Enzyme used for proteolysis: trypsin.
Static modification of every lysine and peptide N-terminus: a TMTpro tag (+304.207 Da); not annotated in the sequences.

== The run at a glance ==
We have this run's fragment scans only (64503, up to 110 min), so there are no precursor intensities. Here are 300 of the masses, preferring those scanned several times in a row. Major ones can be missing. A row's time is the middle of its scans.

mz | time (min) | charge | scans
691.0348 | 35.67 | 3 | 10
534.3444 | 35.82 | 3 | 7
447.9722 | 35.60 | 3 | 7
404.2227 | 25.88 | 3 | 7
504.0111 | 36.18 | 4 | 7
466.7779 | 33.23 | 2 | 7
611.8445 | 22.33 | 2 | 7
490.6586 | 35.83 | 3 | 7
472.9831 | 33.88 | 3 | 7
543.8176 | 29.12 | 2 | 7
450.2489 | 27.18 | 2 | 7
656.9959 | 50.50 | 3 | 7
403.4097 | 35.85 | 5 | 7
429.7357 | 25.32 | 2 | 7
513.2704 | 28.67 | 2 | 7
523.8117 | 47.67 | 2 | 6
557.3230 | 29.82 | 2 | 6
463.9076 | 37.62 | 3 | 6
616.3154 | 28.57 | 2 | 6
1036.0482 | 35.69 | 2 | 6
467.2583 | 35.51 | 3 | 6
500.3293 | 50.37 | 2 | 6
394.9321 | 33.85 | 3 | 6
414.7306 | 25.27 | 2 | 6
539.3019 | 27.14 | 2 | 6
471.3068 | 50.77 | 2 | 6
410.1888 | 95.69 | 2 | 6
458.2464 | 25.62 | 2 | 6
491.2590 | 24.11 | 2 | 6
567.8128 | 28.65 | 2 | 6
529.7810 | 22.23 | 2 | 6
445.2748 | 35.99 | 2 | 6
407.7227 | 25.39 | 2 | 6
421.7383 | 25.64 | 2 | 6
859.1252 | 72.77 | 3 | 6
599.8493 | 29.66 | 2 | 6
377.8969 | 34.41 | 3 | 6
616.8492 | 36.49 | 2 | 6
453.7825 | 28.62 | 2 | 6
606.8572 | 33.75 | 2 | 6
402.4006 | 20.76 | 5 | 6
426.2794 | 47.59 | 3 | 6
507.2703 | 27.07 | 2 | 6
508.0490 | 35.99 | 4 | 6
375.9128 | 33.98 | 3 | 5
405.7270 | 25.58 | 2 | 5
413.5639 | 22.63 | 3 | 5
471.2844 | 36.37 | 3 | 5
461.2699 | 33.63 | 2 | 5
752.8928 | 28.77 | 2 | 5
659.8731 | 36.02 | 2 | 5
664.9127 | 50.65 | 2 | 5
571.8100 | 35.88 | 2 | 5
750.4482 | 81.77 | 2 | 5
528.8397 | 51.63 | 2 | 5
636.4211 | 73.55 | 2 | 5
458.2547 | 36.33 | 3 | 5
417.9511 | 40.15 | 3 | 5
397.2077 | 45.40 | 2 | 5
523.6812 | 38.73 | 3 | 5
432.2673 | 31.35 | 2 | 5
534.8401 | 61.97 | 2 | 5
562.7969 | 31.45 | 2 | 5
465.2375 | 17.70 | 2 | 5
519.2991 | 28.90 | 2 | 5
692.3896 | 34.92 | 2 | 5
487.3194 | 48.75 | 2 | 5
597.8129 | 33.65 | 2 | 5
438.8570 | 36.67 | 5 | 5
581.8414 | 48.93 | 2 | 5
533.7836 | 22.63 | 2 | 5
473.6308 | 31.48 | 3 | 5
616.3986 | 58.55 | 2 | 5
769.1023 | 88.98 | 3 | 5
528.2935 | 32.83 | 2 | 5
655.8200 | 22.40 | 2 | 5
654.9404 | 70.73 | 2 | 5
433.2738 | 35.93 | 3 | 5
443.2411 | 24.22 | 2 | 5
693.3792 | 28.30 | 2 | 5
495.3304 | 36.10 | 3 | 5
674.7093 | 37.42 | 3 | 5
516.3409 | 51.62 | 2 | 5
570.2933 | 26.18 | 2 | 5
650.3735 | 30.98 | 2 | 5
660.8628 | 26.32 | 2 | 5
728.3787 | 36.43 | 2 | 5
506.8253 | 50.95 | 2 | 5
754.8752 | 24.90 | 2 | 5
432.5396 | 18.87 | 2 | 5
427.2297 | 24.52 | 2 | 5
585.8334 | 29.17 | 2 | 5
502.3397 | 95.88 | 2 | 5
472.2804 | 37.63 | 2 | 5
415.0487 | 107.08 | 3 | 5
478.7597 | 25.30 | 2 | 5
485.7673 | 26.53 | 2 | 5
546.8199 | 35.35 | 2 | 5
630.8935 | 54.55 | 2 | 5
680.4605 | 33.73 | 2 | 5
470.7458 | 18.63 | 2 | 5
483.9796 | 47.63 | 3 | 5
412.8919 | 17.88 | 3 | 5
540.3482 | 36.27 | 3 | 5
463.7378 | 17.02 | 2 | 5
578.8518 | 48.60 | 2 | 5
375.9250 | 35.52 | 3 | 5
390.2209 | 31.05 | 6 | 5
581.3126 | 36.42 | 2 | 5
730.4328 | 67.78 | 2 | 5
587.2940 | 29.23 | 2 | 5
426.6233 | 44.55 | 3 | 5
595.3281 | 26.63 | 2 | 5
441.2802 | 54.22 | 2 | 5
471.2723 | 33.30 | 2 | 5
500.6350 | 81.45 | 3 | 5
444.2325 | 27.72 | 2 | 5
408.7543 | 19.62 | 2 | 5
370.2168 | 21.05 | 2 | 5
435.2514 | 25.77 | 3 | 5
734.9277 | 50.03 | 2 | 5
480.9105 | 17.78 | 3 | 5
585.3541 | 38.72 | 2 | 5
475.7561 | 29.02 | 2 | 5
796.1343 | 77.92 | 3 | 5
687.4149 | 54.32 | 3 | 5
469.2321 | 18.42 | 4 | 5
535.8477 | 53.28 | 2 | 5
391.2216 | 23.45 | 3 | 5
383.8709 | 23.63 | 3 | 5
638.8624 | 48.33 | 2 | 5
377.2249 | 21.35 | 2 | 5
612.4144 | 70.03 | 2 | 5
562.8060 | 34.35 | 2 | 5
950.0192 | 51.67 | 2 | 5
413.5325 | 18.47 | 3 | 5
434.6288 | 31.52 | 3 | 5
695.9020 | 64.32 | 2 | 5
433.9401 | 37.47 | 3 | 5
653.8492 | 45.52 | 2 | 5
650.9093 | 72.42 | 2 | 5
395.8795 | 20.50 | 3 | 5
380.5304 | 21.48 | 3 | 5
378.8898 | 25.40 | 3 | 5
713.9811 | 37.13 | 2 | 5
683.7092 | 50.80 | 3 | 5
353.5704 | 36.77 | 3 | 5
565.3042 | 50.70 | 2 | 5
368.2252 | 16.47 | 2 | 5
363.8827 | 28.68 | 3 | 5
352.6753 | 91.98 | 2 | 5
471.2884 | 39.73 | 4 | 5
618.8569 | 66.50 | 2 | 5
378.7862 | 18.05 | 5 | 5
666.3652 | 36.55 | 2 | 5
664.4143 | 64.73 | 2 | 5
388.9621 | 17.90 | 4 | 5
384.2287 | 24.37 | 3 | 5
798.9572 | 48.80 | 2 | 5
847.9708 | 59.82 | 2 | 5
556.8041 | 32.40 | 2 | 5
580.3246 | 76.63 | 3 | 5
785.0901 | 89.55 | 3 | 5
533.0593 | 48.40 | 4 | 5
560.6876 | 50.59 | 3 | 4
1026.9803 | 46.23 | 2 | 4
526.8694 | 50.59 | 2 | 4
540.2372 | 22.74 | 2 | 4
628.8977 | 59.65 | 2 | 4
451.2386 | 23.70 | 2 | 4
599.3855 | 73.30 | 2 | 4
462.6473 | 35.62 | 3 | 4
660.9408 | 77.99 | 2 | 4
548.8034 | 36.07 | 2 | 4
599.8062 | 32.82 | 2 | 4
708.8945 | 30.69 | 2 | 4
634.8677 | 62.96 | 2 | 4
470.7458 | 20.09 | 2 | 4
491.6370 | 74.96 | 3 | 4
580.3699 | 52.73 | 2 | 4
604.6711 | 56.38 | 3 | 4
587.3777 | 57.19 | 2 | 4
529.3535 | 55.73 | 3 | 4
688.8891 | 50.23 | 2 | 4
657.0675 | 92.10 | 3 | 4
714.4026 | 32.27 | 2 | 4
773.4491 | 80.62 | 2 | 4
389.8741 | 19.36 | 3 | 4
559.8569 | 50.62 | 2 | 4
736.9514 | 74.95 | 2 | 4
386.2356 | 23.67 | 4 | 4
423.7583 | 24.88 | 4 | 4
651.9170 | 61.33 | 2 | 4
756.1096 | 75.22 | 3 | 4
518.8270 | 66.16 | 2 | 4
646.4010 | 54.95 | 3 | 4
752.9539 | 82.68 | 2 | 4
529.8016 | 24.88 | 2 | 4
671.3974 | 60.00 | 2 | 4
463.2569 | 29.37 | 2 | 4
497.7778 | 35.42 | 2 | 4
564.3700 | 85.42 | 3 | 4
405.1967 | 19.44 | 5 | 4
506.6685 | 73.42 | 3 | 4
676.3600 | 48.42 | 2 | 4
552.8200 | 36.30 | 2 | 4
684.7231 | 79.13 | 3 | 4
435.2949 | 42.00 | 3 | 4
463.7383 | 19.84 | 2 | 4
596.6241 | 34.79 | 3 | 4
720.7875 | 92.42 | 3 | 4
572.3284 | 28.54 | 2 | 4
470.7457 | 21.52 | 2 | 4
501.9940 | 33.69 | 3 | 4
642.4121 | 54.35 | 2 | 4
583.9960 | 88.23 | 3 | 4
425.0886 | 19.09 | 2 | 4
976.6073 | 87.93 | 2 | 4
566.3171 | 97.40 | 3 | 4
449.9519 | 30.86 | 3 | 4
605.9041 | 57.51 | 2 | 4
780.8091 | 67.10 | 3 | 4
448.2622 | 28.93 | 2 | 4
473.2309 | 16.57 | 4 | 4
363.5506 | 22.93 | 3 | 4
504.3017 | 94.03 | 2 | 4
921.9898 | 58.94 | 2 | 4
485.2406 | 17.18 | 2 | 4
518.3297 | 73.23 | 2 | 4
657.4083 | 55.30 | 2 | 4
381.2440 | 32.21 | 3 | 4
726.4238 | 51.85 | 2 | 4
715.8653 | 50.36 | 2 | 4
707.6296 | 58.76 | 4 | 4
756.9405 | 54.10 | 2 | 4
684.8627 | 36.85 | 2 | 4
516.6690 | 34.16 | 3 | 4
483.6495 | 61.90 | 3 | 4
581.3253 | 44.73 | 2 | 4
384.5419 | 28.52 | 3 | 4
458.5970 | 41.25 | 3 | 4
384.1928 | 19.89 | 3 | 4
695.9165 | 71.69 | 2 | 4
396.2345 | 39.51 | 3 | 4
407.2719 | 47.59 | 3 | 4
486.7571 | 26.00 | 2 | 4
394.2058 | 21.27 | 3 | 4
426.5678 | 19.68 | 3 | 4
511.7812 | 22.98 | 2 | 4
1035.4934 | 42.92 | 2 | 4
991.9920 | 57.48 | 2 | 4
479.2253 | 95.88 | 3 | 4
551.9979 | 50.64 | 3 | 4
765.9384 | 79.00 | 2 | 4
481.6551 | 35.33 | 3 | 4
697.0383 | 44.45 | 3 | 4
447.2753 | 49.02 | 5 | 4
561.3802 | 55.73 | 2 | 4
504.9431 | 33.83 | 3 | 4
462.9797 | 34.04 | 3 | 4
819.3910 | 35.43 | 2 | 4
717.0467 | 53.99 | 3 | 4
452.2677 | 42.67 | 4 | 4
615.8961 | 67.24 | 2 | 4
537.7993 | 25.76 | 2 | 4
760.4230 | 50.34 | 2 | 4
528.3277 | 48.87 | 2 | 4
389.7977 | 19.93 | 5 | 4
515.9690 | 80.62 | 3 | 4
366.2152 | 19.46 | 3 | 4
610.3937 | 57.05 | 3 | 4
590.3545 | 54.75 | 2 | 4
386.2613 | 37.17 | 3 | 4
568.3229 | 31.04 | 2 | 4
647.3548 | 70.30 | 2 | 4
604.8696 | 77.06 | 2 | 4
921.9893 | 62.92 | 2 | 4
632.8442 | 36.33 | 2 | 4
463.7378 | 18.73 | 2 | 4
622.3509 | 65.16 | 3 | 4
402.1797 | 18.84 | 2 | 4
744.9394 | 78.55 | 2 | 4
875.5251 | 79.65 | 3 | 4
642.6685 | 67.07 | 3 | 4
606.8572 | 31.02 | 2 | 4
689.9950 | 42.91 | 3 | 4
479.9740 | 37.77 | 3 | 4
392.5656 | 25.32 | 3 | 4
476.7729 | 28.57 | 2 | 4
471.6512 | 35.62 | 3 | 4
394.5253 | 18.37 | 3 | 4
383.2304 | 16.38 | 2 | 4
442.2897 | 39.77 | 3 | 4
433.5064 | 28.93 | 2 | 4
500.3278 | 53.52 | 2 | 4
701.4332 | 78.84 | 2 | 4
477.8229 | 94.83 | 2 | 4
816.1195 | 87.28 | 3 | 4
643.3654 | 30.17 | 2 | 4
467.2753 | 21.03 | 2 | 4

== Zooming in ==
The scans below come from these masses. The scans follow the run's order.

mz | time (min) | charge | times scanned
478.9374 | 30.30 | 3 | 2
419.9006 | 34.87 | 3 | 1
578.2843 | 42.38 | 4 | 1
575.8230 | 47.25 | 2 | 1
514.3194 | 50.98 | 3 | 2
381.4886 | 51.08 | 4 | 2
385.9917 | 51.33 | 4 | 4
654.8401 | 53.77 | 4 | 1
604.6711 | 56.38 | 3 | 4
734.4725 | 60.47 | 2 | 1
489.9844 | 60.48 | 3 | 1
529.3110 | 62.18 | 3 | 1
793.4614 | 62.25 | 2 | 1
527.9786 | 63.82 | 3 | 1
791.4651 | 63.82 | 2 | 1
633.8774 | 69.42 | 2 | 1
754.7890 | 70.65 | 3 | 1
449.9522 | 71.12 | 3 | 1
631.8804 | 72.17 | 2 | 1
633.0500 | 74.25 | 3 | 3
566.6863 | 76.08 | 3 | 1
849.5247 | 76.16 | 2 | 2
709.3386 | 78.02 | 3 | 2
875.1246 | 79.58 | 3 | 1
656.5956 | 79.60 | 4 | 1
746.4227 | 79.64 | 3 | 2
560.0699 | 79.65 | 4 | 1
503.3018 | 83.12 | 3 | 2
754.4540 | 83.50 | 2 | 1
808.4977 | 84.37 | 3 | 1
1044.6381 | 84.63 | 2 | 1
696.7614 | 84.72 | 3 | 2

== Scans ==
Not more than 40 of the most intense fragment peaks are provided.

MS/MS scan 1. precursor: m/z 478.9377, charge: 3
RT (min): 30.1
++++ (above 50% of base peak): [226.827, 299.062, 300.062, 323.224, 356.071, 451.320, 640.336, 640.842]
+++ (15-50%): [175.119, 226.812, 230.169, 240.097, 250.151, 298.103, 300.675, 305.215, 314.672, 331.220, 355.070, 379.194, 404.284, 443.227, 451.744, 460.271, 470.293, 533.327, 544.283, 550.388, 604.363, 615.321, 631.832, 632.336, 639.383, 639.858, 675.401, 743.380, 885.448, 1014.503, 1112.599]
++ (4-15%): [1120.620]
Peak annotations: 175.119 [y_1] | 331.220 [y_2] | 451.744 [y_8++] | 404.284 [b_1] | 533.327 [b_2] | 604.363 [b_3] | 675.401 [b_4] | 544.283 [y_4-NH3] | 615.321 [y_5-NH3] | 743.380 [y_6-NH3] | 885.448 [y_8-NH3] | 443.227 [y_8-NH3++] | 1014.503 [y_9-NH3] | 305.215 [intact tag]
Top hit: VEAAQATERR
Assignment confidence: 0.99

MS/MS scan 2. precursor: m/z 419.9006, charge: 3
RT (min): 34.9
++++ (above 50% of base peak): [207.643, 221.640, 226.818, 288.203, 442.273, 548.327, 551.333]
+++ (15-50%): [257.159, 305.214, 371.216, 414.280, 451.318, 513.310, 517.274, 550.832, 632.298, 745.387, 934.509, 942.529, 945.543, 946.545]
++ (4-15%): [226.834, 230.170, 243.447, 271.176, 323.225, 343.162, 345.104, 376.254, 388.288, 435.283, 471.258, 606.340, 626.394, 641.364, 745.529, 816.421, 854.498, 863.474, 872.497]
Peak annotations: 288.203 [y_2] | 517.274 [y_4] | 632.298 [y_5] | 745.387 [y_6] | 816.421 [y_7] | 442.273 [b_1] | 221.640 [b_1++] | 513.310 [b_2] | 257.159 [b_2++] | 626.394 [b_3] | 371.216 [b_4++] | 271.176 [y_2-NH3] | 414.280 [a_1] | 343.162 [internal LDN] | 345.104 [internal DND] | 305.214 [intact tag]
Top hit: HALDNDIR
Assignment confidence: 0.99

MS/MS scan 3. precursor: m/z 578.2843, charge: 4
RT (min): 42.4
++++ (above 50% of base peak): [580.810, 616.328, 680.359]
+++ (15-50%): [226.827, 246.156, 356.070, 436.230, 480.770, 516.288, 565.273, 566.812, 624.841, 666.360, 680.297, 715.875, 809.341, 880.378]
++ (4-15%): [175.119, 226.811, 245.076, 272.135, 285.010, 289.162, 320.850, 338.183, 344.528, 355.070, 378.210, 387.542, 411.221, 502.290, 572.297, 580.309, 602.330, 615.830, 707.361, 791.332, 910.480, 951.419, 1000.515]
Peak annotations: 175.119 [y_1] | 289.162 [y_2] | 436.230 [y_3] | 565.273 [y_4] | 680.297 [y_5] | 809.341 [y_6] | 880.378 [y_7] | 951.419 [y_8] | 480.770 [b_5++] | 320.850 [b_5+++] | 516.288 [b_6++] | 344.528 [b_6+++] | 580.810 [b_7++] | 387.542 [b_7+++] | 616.328 [b_8++] | 411.221 [b_8+++] | 680.359 [b_9++] | 715.875 [b_10++] | 272.135 [y_2-NH3] | 791.332 [y_6-H2O] | 572.297 [b_7-NH3++] | 707.361 [b_10-NH3++] | 245.076 [internal ED]
Top hit: RFHSQAEAQAAEDEFNR
Assignment confidence: 0.99

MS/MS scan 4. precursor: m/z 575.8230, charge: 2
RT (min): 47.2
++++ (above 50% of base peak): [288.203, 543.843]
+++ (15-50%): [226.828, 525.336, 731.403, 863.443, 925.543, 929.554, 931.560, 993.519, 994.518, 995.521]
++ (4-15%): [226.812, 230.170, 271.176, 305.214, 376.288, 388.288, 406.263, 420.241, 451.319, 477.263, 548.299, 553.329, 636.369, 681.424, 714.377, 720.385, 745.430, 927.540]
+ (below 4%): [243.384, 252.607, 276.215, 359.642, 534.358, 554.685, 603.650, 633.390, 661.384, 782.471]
Peak annotations: no ion series assigned
Top hit: no peptide assigned

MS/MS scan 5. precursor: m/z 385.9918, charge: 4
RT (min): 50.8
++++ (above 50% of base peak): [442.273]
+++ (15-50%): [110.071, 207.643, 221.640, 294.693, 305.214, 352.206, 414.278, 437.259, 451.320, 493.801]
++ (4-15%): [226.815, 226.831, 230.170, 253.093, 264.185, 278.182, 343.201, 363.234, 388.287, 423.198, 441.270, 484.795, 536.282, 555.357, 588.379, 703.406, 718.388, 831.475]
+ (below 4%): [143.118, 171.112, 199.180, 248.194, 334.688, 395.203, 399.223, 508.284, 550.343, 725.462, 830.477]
Peak annotations: 451.320 [y_1] | 588.379 [y_2] | 294.693 [y_2++] | 703.406 [y_3] | 352.206 [y_3++] | 437.259 [y_5++] | 493.801 [y_6++] | 550.343 [y_7++] | 442.273 [b_1] | 221.640 [b_1++] | 555.357 [b_2] | 278.182 [b_2++] | 725.462 [b_4] | 363.234 [b_4++] | 343.201 [y_3-H2O++] | 484.795 [y_6-H2O++] | 414.278 [a_1] | 143.118 [internal LG-CO] | 171.112 [internal LG] | 253.093 [internal DH] | 399.223 [internal LGLD] | 423.198 [internal GLDH] | 110.071 [imm H] | 305.214 [intact tag]
Top hit: HILGLDHK
Assignment confidence: 0.99

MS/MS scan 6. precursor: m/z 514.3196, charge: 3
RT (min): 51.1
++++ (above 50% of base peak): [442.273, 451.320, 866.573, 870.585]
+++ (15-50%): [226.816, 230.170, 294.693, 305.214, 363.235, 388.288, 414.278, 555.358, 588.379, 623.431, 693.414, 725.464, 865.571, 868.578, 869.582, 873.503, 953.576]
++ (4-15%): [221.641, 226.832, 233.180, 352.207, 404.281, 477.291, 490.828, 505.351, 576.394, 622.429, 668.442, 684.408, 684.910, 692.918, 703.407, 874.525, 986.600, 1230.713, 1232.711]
The same neutral mass as scan 5, at another charge and at about the same time. Recurring here: scan 5's b_2, b_4, b_4++, y_1, y_2, y_2++, y_3 and y_3++.
Peak annotations: 451.320 [y_1] | 588.379 [y_2] | 294.693 [y_2++] | 703.407 [y_3] | 352.207 [y_3++] | 986.600 [y_6] | 442.273 [b_1] | 221.641 [b_1++] | 555.358 [b_2] | 668.442 [b_3] | 725.464 [b_4] | 363.235 [b_4++] | 953.576 [b_6] | 477.291 [b_6++] | 414.278 [a_1] | 305.214 [intact tag]
Top hit: HILGLDHK
Assignment confidence: 0.99

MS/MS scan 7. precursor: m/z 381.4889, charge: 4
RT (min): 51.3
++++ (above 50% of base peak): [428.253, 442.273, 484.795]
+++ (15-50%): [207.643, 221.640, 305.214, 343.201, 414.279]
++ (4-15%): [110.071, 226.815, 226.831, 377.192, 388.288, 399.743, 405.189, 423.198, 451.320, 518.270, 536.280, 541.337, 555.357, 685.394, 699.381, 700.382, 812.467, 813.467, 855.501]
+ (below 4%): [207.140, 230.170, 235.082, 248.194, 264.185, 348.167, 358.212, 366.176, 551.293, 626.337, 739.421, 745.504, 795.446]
Relative to scan 6, this peptide measures about 18.01 Da lighter. The peaks in common include scan 6's b_1, b_1++, b_2 and y_1. Shifted by that mass, divided by the ion's charge: scan 6's y_3 to 685.394, y_3++ to 343.201.
Peak annotations: 451.320 [y_1] | 685.394 [y_3] | 343.201 [y_3++] | 399.743 [y_4++] | 855.501 [y_5] | 428.253 [y_5++] | 484.795 [y_6++] | 541.337 [y_7++] | 442.273 [b_1] | 221.640 [b_1++] | 555.357 [b_2] | 358.212 [b_7+++] | 414.279 [a_1] | 235.082 [internal D[Dehydrated]H] | 348.167 [internal LD[Dehydrated]H] | 405.189 [internal GLD[Dehydrated]H] | 110.071 [imm H] | 305.214 [intact tag]
Top hit: HILGLD[Dehydrated]HK
Assignment confidence: 0.90

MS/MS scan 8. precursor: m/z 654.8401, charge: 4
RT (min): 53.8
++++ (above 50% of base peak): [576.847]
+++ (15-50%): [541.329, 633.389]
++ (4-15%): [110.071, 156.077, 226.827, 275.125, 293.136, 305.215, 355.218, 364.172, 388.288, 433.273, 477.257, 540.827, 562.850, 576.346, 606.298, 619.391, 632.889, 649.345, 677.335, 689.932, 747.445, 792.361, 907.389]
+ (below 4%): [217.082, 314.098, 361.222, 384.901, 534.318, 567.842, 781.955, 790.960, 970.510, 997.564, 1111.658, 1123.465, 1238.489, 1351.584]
Peak annotations: 156.077 [y_1] | 293.136 [y_2] | 364.172 [y_3] | 477.257 [y_4] | 606.298 [y_5] | 677.335 [y_6] | 792.361 [y_7] | 907.389 [y_8] | 1123.465 [y_10] | 1238.489 [y_11] | 1351.584 [y_12] | 433.273 [b_1] | 534.318 [b_2] | 649.345 [b_3] | 541.329 [b_4++] | 576.847 [b_5++] | 633.389 [b_6++] | 689.932 [b_7++] | 747.445 [b_8++] | 790.960 [b_9++] | 970.510 [b_12++] | 275.125 [y_2-H2O] | 567.842 [b_5-H2O++] | 781.955 [b_9-H2O++] | 217.082 [internal TD] | 110.071 [imm H] | 305.215 [intact tag]
Top hit: QTDKAILDSEDDAELAHH
Assignment confidence: 0.99

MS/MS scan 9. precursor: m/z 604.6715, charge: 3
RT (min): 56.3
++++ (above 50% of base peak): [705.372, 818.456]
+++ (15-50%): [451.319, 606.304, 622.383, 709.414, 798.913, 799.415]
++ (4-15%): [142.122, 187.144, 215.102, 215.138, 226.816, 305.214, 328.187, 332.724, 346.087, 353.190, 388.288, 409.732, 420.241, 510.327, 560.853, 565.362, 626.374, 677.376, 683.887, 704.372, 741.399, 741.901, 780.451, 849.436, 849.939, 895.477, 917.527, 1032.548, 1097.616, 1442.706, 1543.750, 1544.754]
Peak annotations: 451.319 [y_1] | 565.362 [y_2] | 622.383 [y_3] | 709.414 [y_4] | 780.451 [y_5] | 895.477 [y_6] | 420.241 [b_1] | 606.304 [b_3] | 705.372 [b_4] | 818.456 [b_5] | 917.527 [b_6] | 1032.548 [b_7] | 677.376 [a_4] | 215.102 [internal VD] | 328.187 [internal LVD] | 305.214 [intact tag]
Top hit: N[Deamidated]GEVLVDASGNK
Assignment confidence: 0.99

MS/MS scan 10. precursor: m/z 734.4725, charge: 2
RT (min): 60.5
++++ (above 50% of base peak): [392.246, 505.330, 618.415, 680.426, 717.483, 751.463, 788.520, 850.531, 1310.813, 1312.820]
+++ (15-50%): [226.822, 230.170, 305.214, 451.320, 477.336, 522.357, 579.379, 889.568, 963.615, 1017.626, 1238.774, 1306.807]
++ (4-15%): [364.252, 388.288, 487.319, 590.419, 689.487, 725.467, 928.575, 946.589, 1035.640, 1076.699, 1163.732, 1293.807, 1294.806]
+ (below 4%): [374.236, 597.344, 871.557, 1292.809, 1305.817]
Peak annotations: 451.320 [y_1] | 522.357 [y_2] | 579.379 [y_3] | 680.426 [y_4] | 751.463 [y_5] | 850.531 [y_6] | 963.615 [y_7] | 1076.699 [y_8] | 392.246 [b_1] | 505.330 [b_2] | 618.415 [b_3] | 717.483 [b_4] | 788.520 [b_5] | 889.568 [b_6] | 946.589 [b_7] | 1017.626 [b_8] | 487.319 [b_2-H2O] | 871.557 [b_6-H2O] | 928.575 [b_7-H2O] | 364.252 [a_1] | 477.336 [a_2] | 590.419 [a_3] | 689.487 [a_4] | 725.467 [precursor-H2O++] | 305.214 [intact tag]
Top hit: SIIVATGAK
Assignment confidence: 0.99

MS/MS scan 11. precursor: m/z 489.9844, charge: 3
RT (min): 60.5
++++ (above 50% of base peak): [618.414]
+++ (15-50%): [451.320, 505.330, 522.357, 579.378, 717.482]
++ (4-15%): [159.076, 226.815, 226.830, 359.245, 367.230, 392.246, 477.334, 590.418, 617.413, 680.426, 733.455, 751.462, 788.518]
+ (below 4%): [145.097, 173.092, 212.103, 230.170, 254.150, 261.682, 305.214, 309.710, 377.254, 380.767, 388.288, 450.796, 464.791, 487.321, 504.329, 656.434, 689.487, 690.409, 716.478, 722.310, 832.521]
The same neutral mass as scan 10, at another charge and at about the same time. Shared peaks include scan 10's b_3, b_4, b_5, y_1, y_2, y_3, y_4 and y_5.
Peak annotations: 451.320 [y_1] | 522.357 [y_2] | 261.682 [y_2++] | 579.378 [y_3] | 680.426 [y_4] | 751.462 [y_5] | 392.246 [b_1] | 505.330 [b_2] | 618.414 [b_3] | 717.482 [b_4] | 788.518 [b_5] | 733.455 [y_5-H2O] | 367.230 [y_5-H2O++] | 832.521 [y_6-H2O] | 487.321 [b_2-H2O] | 477.334 [a_2] | 590.418 [a_3] | 689.487 [a_4] | 145.097 [internal AT-CO] | 159.076 [internal TG] | 173.092 [internal AT] | 305.214 [intact tag]
Top hit: SIIVATGAK
Assignment confidence: 0.99

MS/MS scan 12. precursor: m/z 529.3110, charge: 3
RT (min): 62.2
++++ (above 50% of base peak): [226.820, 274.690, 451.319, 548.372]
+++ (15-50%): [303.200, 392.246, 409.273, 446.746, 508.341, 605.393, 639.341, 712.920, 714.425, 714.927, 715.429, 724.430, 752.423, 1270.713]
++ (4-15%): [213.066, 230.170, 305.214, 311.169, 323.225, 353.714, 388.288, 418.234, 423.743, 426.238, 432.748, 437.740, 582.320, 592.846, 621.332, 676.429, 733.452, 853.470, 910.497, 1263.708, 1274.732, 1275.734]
Peak annotations: 451.319 [y_1] | 548.372 [y_2] | 274.690 [y_2++] | 605.393 [y_3] | 303.200 [y_3++] | 676.429 [y_4] | 733.452 [y_5] | 392.246 [b_1] | 582.320 [b_2] | 639.341 [b_3] | 752.423 [b_4] | 853.470 [b_5] | 910.497 [b_6] | 621.332 [b_3-H2O] | 724.430 [a_4] | 305.214 [intact tag]
Top hit: SW[Trp->Kynurenin]GLTGAGPK
Assignment confidence: 0.90

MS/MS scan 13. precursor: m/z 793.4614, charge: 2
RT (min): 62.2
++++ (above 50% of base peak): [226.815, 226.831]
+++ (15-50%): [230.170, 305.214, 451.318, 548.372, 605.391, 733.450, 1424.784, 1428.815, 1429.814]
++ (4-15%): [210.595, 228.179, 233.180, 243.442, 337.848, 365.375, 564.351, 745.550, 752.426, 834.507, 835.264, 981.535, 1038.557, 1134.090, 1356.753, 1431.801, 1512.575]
The same neutral mass as scan 12, in a different charge state and at about the same time. Recurring here: scan 12's b_4, y_1, y_2, y_3 and y_5.
Peak annotations: 451.318 [y_1] | 548.372 [y_2] | 605.391 [y_3] | 733.450 [y_5] | 834.507 [y_6] | 752.426 [b_4] | 981.535 [b_7] | 1038.557 [b_8] | 305.214 [intact tag]
Top hit: SW[Trp->Kynurenin]GLTGAGPK
Assignment confidence: 0.85

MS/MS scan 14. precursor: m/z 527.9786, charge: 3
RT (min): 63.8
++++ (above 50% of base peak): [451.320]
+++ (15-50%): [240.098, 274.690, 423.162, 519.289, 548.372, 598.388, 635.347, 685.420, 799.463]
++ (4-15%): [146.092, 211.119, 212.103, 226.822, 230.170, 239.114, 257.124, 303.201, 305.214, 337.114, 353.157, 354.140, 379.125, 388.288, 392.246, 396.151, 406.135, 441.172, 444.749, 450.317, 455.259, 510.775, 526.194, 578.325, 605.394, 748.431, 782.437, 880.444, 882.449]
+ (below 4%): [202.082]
Compared with scan 13, the neutral mass is about 3.99 Da lighter. Recurring here: that scan's y_1, y_2 and y_3. Shifted by that mass: scan 13's b_4 to 748.431.
Peak annotations: 451.320 [y_1] | 548.372 [y_2] | 274.690 [y_2++] | 605.394 [y_3] | 303.201 [y_3++] | 392.246 [b_1] | 578.325 [b_2] | 635.347 [b_3] | 748.431 [b_4] | 305.214 [intact tag]
Top hit: SWGLTGAGPK
Assignment confidence: 0.99

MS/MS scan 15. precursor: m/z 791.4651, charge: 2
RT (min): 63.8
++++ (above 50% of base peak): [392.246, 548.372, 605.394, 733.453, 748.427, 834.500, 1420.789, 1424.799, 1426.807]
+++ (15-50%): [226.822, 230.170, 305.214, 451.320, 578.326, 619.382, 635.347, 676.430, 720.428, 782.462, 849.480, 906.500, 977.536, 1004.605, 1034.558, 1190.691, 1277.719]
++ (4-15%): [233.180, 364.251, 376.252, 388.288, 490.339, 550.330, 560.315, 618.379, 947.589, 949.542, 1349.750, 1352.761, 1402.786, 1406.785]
The same neutral mass as scan 14, in a different charge state and at about the same time. Recurring here: scan 14's b_1, b_2, b_3, b_4, y_1, y_2 and y_3.
Peak annotations: 451.320 [y_1] | 548.372 [y_2] | 605.394 [y_3] | 676.430 [y_4] | 733.453 [y_5] | 834.500 [y_6] | 947.589 [y_7] | 1004.605 [y_8] | 1190.691 [y_9] | 392.246 [b_1] | 578.326 [b_2] | 635.347 [b_3] | 748.427 [b_4] | 849.480 [b_5] | 906.500 [b_6] | 977.536 [b_7] | 1034.558 [b_8] | 560.315 [b_2-H2O] | 364.251 [a_1] | 550.330 [a_2] | 949.542 [a_7] | 782.462 [precursor-H2O++] | 305.214 [intact tag]
Top hit: SWGLTGAGPK
Assignment confidence: 0.99

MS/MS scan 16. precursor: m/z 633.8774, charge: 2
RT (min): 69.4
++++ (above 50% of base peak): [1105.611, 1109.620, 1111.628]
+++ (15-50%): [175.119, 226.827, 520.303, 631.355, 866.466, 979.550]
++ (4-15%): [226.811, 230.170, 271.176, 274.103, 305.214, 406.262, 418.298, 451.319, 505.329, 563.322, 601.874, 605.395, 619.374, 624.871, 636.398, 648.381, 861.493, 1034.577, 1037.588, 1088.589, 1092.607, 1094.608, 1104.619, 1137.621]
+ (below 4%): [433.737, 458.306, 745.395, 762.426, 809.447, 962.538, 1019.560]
Peak annotations: 175.119 [y_1] | 458.306 [y_4] | 648.381 [y_5] | 762.426 [y_6] | 861.493 [y_7] | 406.262 [b_1] | 505.329 [b_2] | 619.374 [b_3] | 809.447 [b_4] | 866.466 [b_5] | 979.550 [b_6] | 271.176 [y_2-NH3] | 631.355 [y_5-NH3] | 745.395 [y_6-NH3] | 624.871 [precursor-H2O++] | 305.214 [intact tag]
Top hit: TVNW[Trp->Kynurenin]GLIR
Assignment confidence: 0.30
Other candidates: TVNW[Trp->Kynurenin]GLLR (0.30); TVNW[Trp->Kynurenin]GILR (0.30)
Leucine and isoleucine cannot be told apart here.

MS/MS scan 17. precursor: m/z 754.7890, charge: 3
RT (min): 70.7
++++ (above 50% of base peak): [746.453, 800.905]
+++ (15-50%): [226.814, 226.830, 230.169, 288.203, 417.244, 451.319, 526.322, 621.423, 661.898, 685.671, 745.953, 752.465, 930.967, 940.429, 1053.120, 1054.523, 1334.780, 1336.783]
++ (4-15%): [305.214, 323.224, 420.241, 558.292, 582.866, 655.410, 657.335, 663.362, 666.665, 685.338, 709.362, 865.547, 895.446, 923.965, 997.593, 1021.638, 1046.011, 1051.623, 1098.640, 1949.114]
Peak annotations: 451.319 [y_1] | 655.410 [y_3] | 997.593 [y_7] | 1098.640 [y_8] | 1051.623 [b_4] | 526.322 [b_4++] | 582.866 [b_5++] | 661.898 [b_7++] | 305.214 [intact tag]
Top hit: NKAEITGLATGFK
Assignment confidence: 0.98

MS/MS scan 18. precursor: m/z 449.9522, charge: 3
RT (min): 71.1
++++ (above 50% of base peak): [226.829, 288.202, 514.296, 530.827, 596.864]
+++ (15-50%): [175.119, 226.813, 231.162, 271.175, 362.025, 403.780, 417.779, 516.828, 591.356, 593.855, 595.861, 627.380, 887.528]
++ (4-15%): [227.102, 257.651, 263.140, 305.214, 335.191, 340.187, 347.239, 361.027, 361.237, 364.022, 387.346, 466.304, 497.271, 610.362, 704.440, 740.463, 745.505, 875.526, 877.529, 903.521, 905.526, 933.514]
Peak annotations: 175.119 [y_1] | 288.202 [y_2] | 514.296 [y_4] | 257.651 [y_4++] | 627.380 [y_5] | 740.463 [y_6] | 887.528 [y_7] | 231.162 [b_1++] | 361.237 [b_3++] | 417.779 [b_4++] | 466.304 [b_5++] | 530.827 [b_6++] | 271.175 [y_2-NH3] | 497.271 [y_4-NH3] | 591.356 [b_2-NH3] | 704.440 [b_3-NH3] | 227.102 [internal PE] | 340.187 [internal LPE] | 305.214 [intact tag]
Top hit: RFILPELR
Assignment confidence: 0.99

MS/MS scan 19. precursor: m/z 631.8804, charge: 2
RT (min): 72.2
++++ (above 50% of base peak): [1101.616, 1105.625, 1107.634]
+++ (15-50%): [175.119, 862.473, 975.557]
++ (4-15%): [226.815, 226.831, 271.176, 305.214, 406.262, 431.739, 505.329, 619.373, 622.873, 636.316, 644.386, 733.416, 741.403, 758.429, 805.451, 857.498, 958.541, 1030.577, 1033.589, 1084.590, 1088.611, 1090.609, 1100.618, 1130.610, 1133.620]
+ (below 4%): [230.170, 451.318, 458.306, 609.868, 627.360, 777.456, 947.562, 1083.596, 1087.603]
Peak annotations: 175.119 [y_1] | 458.306 [y_4] | 644.386 [y_5] | 758.429 [y_6] | 857.498 [y_7] | 406.262 [b_1] | 505.329 [b_2] | 619.373 [b_3] | 805.451 [b_4] | 862.473 [b_5] | 975.557 [b_6] | 271.176 [y_2-NH3] | 627.360 [y_5-NH3] | 741.403 [y_6-NH3] | 777.456 [a_4] | 947.562 [a_6] | 622.873 [precursor-H2O++] | 305.214 [intact tag]
Top hit: TVNWGLIR
Assignment confidence: 0.45
Other candidates: TVNWGLLR (0.25); TVNWGILR (0.25)
Leucine and isoleucine cannot be told apart here.

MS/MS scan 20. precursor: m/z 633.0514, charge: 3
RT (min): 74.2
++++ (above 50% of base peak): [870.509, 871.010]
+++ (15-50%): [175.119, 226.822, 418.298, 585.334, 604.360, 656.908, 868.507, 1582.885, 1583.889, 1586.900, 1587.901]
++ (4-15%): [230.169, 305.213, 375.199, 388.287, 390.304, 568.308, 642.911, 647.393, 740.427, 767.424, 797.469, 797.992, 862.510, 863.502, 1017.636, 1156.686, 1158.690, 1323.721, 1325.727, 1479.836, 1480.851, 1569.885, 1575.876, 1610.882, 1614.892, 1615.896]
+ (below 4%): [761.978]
Peak annotations: 175.119 [y_1] | 375.199 [y_3] | 585.334 [y_5] | 1017.636 [y_6] | 647.393 [y_8++] | 1479.836 [y_10] | 740.427 [y_10++] | 418.298 [b_1] | 604.360 [b_3] | 767.424 [b_4] | 656.908 [b_6++] | 761.978 [b_8++] | 568.308 [y_5-NH3] | 390.304 [a_1] | 305.213 [intact tag] | 1480.851 [y_10 isotope]
Top hit: LGEYLKPLAER
Assignment confidence: 0.99

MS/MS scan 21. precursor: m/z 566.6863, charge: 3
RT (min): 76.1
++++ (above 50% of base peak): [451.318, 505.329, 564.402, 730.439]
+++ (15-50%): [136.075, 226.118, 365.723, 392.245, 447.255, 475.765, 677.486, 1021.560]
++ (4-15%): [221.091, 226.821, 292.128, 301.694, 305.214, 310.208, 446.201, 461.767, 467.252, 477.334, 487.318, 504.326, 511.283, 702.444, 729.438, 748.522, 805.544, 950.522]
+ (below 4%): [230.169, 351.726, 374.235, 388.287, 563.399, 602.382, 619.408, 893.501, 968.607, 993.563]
Peak annotations: 451.318 [y_1] | 564.402 [y_2] | 677.486 [y_3] | 748.522 [y_4] | 805.544 [y_5] | 968.607 [y_6] | 392.245 [b_1] | 505.329 [b_2] | 602.382 [b_3] | 730.439 [b_4] | 893.501 [b_5] | 950.522 [b_6] | 1021.560 [b_7] | 487.318 [b_2-H2O] | 477.334 [a_2] | 702.444 [a_4] | 993.563 [a_7] | 221.091 [internal YG] | 226.118 [internal PQ] | 292.128 [internal QY] | 446.201 [internal PQYG] | 136.075 [imm Y] | 305.214 [intact tag]
Top hit: SLPQYGALLK
Assignment confidence: 0.99

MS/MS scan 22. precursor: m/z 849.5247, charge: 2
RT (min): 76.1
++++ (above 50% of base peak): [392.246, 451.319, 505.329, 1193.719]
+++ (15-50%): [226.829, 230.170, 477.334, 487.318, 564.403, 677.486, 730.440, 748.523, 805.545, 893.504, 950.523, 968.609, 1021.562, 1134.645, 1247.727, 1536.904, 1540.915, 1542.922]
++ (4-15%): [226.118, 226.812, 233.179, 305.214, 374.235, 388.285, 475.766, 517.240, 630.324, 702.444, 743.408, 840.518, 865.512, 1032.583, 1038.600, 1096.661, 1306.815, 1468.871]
The same neutral mass as scan 21, at another charge and at about the same time. The peaks in common include that scan's b_6, b_7, y_1, y_2, y_3, y_4, y_5 and y_6.
Peak annotations: 451.319 [y_1] | 564.403 [y_2] | 677.486 [y_3] | 748.523 [y_4] | 805.545 [y_5] | 968.609 [y_6] | 1096.661 [y_7] | 1193.719 [y_8] | 392.246 [b_1] | 505.329 [b_2] | 730.440 [b_4] | 893.504 [b_5] | 950.523 [b_6] | 1021.562 [b_7] | 1134.645 [b_8] | 1247.727 [b_9] | 487.318 [b_2-H2O] | 477.334 [a_2] | 702.444 [a_4] | 865.512 [a_5] | 840.518 [precursor-H2O++] | 226.118 [internal PQ] | 517.240 [internal PQYGA] | 630.324 [internal PQYGAL] | 305.214 [intact tag]
Top hit: SLPQYGALLK
Assignment confidence: 0.99

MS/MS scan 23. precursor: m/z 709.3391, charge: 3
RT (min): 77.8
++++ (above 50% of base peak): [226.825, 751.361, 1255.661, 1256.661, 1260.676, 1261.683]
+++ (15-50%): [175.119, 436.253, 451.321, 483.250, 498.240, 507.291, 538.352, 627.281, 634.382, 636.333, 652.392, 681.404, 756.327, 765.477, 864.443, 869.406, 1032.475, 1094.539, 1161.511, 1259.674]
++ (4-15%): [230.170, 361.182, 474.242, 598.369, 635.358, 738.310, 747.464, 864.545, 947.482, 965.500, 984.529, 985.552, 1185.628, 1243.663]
Peak annotations: 175.119 [y_1] | 361.182 [y_3] | 498.240 [y_4] | 627.281 [y_5] | 756.327 [y_6] | 869.406 [y_7] | 1032.475 [y_8] | 1161.511 [y_9] | 436.253 [b_1] | 507.291 [b_2] | 636.333 [b_3] | 751.361 [b_4] | 864.443 [b_5] | 965.500 [b_6] | 1094.539 [b_7] | 738.310 [y_6-H2O] | 947.482 [b_6-H2O]
Top hit: MAEDLTEYLEEHGER
Assignment confidence: 0.99

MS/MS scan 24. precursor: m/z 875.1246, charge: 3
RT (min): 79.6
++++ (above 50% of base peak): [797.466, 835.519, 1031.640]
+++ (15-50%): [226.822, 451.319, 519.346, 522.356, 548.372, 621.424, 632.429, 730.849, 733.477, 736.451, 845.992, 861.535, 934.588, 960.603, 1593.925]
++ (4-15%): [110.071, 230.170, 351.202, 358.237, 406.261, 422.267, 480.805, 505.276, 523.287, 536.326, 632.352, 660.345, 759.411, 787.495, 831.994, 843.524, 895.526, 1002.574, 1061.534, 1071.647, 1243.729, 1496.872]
Peak annotations: 451.319 [y_1] | 548.372 [y_2] | 787.495 [y_5] | 1061.534 [b_6] | 730.849 [b_9++] | 110.071 [imm H]
Top hit: YAFNFNHFDYVNPAAPK
Assignment confidence: 0.90
Probably co-isolated: TLLTQVAPPGVTAHVVDVAK [z=3] - 519.346 [b_2] | 522.356 [y_2] | 621.424 [y_3] | 632.429 [b_3] | 733.477 [b_4] | 736.451 [y_4] | 835.519 [y_5] | 861.535 [b_5] | 934.588 [y_6] | 960.603 [b_6] | 1031.640 [b_7] | 1071.647 [y_7] | 1243.729 [y_9] | 1496.872 [y_12] | 1593.925 [y_13]

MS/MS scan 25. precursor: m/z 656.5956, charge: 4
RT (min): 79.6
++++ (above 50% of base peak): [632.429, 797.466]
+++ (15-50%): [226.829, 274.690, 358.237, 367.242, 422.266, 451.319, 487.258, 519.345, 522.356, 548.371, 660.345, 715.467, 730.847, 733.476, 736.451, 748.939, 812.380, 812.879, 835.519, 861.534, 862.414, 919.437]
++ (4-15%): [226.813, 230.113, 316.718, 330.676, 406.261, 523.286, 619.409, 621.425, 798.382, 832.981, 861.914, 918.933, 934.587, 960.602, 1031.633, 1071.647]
Same neutral mass as scan 24, in a different charge state and at about the same time. The peaks in common include that scan's b_9++, y_1 and y_2.
Peak annotations: 451.319 [y_1] | 548.371 [y_2] | 274.690 [y_2++] | 619.409 [y_3] | 730.847 [b_9++] | 812.380 [b_10++] | 861.914 [b_11++] | 918.933 [b_12++] | 812.879 [b_10++ isotope] | 862.414 [b_11++ isotope] | 919.437 [b_12++ isotope]
Top hit: YAFNFNHFDYVNPAAPK
Assignment confidence: 0.90
Probably co-isolated: TLLTQVAPPGVTAHVVDVAK [z=4] - 519.345 [b_2] | 522.356 [y_2] | 621.425 [y_3] | 632.429 [b_3] | 733.476 [b_4] | 736.451 [y_4] | 835.519 [y_5] | 861.534 [b_5] | 934.587 [y_6] | 960.602 [b_6] | 1031.633 [b_7] | 1071.647 [y_7]

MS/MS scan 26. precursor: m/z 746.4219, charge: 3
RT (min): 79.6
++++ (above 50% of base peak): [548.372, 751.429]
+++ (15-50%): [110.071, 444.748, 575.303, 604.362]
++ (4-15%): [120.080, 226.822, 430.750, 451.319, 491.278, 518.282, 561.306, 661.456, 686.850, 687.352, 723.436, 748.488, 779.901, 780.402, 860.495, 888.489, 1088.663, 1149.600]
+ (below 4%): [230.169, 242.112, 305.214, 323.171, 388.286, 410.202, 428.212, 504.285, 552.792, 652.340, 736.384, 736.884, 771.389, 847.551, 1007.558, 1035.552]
Peak annotations: 451.319 [y_1] | 548.372 [y_2] | 661.456 [y_3] | 748.488 [y_4] | 847.551 [y_5] | 1088.663 [y_8] | 491.278 [b_2] | 604.362 [b_3] | 751.429 [b_4] | 888.489 [b_5] | 444.748 [b_5++] | 1035.552 [b_6] | 518.282 [b_6++] | 1149.600 [b_7] | 575.303 [b_7++] | 652.340 [b_9++] | 686.850 [b_10-H2O++] | 736.384 [b_11-H2O++] | 736.884 [b_11-NH3++] | 779.901 [b_12-H2O++] | 723.436 [a_4] | 860.495 [a_5] | 1007.558 [a_6] | 242.112 [internal PGS] | 428.212 [internal PGSVS] | 110.071 [imm H] | 120.080 [imm F] | 305.214 [intact tag] | 687.352 [b_10-H2O++ isotope] | 780.402 [b_12-H2O++ isotope]
Top hit: GEIFHFNPGSVSIPK
Assignment confidence: 0.99

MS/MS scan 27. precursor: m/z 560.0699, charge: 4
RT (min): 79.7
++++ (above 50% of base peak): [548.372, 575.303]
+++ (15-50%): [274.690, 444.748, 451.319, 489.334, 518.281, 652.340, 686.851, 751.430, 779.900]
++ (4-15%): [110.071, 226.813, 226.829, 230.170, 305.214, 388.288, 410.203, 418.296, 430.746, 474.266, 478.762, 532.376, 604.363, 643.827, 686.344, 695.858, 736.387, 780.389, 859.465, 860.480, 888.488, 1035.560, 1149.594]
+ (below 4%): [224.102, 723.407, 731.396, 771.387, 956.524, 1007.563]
The same neutral mass as scan 26, in a different charge state and at about the same time. Shared peaks include that scan's b_5++, b_6, b_6++, b_7, b_7++, b_9++, y_1 and y_2.
Peak annotations: 451.319 [y_1] | 548.372 [y_2] | 274.690 [y_2++] | 604.363 [b_3] | 751.430 [b_4] | 888.488 [b_5] | 444.748 [b_5++] | 1035.560 [b_6] | 518.281 [b_6++] | 1149.594 [b_7] | 575.303 [b_7++] | 652.340 [b_9++] | 695.858 [b_10++] | 643.827 [b_9-NH3++] | 686.851 [b_10-H2O++] | 736.387 [b_11-H2O++] | 779.900 [b_12-H2O++] | 780.389 [b_12-NH3++] | 1007.563 [a_6] | 110.071 [imm H] | 305.214 [intact tag]
Top hit: GEIFHFNPGSVSIPK
Assignment confidence: 0.99

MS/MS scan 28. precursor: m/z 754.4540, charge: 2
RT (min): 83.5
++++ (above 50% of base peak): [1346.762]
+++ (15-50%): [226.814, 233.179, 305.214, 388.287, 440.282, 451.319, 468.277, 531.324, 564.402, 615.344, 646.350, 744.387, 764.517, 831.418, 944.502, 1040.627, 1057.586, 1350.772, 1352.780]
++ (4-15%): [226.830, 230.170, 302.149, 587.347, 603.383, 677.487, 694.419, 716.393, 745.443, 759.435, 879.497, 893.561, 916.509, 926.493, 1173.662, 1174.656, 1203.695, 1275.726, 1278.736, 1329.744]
Peak annotations: 451.319 [y_1] | 564.402 [y_2] | 677.487 [y_3] | 764.517 [y_4] | 893.561 [y_5] | 1040.627 [y_6] | 468.277 [b_1] | 615.344 [b_2] | 744.387 [b_3] | 831.418 [b_4] | 944.502 [b_5] | 1057.586 [b_6] | 926.493 [b_5-H2O] | 440.282 [a_1] | 587.347 [a_2] | 716.393 [a_3] | 916.509 [a_5] | 745.443 [precursor-H2O++] | 305.214 [intact tag]
Top hit: YFESLLK
Assignment confidence: 0.99

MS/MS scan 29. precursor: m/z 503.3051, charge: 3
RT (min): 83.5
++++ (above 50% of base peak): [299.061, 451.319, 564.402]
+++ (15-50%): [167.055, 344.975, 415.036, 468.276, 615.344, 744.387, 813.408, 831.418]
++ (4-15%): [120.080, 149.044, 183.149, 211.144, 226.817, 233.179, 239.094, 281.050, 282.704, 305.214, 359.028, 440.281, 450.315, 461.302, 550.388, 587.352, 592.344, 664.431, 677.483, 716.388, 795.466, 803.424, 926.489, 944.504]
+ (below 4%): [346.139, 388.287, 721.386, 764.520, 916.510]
The same neutral mass as scan 28, in a different charge state and at about the same time. Recurring here: scan 28's b_2, b_3, b_4, b_5, y_1, y_2, y_3 and y_4.
Peak annotations: 451.319 [y_1] | 564.402 [y_2] | 282.704 [y_2++] | 677.483 [y_3] | 764.520 [y_4] | 468.276 [b_1] | 615.344 [b_2] | 744.387 [b_3] | 831.418 [b_4] | 944.504 [b_5] | 813.408 [b_4-H2O] | 926.489 [b_5-H2O] | 440.281 [a_1] | 587.352 [a_2] | 716.388 [a_3] | 803.424 [a_4] | 916.510 [a_5] | 120.080 [imm F] | 305.214 [intact tag]
Top hit: YFESLLK
Assignment confidence: 0.98

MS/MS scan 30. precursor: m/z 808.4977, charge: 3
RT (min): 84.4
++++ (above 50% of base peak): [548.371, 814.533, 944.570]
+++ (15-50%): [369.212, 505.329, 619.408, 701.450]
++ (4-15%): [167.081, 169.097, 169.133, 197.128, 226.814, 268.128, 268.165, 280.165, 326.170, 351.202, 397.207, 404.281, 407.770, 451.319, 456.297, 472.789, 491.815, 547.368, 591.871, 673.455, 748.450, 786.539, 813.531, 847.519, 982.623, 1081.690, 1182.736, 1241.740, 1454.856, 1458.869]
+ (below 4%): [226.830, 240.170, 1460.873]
Peak annotations: 451.319 [y_1] | 548.371 [y_2] | 619.408 [y_3] | 748.450 [y_4] | 847.519 [y_5] | 944.570 [y_6] | 472.789 [y_6++] | 1241.740 [y_9] | 404.281 [b_1] | 505.329 [b_2] | 701.450 [b_4] | 814.533 [b_5] | 982.623 [b_7] | 1081.690 [b_8] | 1182.736 [b_9] | 673.455 [a_4] | 786.539 [a_5] | 169.097 [internal PA] | 169.133 [internal PV-CO] | 197.128 [internal PV] | 268.165 [internal PAV] | 326.170 [internal PVE] | 369.212 [internal PAVT] | 397.207 [internal PVEA]
Top hit: VTPVIPAVTPSIPVEAPK
Assignment confidence: 0.99

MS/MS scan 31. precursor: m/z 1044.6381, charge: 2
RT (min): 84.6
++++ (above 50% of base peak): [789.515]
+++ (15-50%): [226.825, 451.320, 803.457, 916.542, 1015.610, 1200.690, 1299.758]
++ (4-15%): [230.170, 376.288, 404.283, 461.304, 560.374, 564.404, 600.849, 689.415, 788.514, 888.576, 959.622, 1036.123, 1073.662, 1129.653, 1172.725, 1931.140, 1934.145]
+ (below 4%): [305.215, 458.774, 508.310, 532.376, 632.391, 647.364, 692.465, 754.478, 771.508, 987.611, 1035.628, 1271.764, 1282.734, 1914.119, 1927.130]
Peak annotations: 451.320 [y_1] | 564.404 [y_2] | 692.465 [y_3] | 789.515 [y_4] | 888.576 [y_5] | 959.622 [y_6] | 1073.662 [y_7] | 1172.725 [y_8] | 404.283 [b_1] | 461.304 [b_2] | 560.374 [b_3] | 689.415 [b_4] | 803.457 [b_5] | 916.542 [b_6] | 1015.610 [b_7] | 1129.653 [b_8] | 1200.690 [b_9] | 1299.758 [b_10] | 771.508 [y_4-H2O] | 1282.734 [b_10-NH3] | 376.288 [a_1] | 532.376 [a_3] | 987.611 [a_7] | 1271.764 [a_10] | 1035.628 [precursor-H2O++] | 1036.123 [precursor-NH3++] | 305.215 [intact tag]
Top hit: VGVENLVNAVPQLK
Assignment confidence: 0.99

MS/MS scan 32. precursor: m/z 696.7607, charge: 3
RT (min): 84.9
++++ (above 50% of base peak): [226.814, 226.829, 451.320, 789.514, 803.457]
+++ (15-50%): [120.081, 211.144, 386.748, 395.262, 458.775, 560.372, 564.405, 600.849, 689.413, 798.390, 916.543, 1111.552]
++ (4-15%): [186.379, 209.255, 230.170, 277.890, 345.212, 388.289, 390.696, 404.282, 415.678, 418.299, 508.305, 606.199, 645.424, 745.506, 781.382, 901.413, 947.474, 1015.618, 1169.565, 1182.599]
The same neutral mass as scan 31, at another charge and at about the same time. Recurring here: that scan's b_3, b_4, b_5, b_6, b_7, y_1, y_2 and y_4.
Peak annotations: 451.320 [y_1] | 564.405 [y_2] | 789.514 [y_4] | 395.262 [y_4++] | 404.282 [b_1] | 560.372 [b_3] | 689.413 [b_4] | 803.457 [b_5] | 916.543 [b_6] | 1015.618 [b_7] | 386.748 [y_4-NH3++]
Top hit: VGVENLVNAVPQLK
Assignment confidence: 0.99

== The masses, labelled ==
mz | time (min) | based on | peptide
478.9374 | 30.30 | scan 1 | VEAAQATERR
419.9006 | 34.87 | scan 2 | HALDNDIR
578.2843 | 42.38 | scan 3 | RFHSQAEAQAAEDEFNR
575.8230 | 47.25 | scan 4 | no label
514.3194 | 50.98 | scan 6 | HILGLDHK
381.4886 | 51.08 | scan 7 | HILGLD[Dehydrated]HK
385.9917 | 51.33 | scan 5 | HILGLDHK
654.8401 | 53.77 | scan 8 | QTDKAILDSEDDAELAHH
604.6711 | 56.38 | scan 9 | N[Deamidated]GEVLVDASGNK
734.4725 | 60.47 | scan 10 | SIIVATGAK
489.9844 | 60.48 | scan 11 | SIIVATGAK
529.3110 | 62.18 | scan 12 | SW[Trp->Kynurenin]GLTGAGPK
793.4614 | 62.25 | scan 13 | SW[Trp->Kynurenin]GLTGAGPK
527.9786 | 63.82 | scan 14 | SWGLTGAGPK
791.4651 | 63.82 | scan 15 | SWGLTGAGPK
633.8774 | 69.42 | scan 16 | TVNW[Trp->Kynurenin]GLIR (I or L uncertain)
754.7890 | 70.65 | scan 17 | NKAEITGLATGFK
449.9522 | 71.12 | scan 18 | RFILPELR
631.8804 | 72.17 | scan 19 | TVNWGLIR (I or L uncertain)
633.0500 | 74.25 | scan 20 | LGEYLKPLAER
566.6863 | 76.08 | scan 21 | SLPQYGALLK
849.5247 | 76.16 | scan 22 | SLPQYGALLK
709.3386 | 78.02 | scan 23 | MAEDLTEYLEEHGER
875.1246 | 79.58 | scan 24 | YAFNFNHFDYVNPAAPK
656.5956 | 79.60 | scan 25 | YAFNFNHFDYVNPAAPK
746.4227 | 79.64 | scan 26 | GEIFHFNPGSVSIPK
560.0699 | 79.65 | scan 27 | GEIFHFNPGSVSIPK
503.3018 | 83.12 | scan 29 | YFESLLK
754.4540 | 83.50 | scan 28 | YFESLLK
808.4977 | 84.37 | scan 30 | VTPVIPAVTPSIPVEAPK
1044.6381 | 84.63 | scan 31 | VGVENLVNAVPQLK
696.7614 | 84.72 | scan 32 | VGVENLVNAVPQLK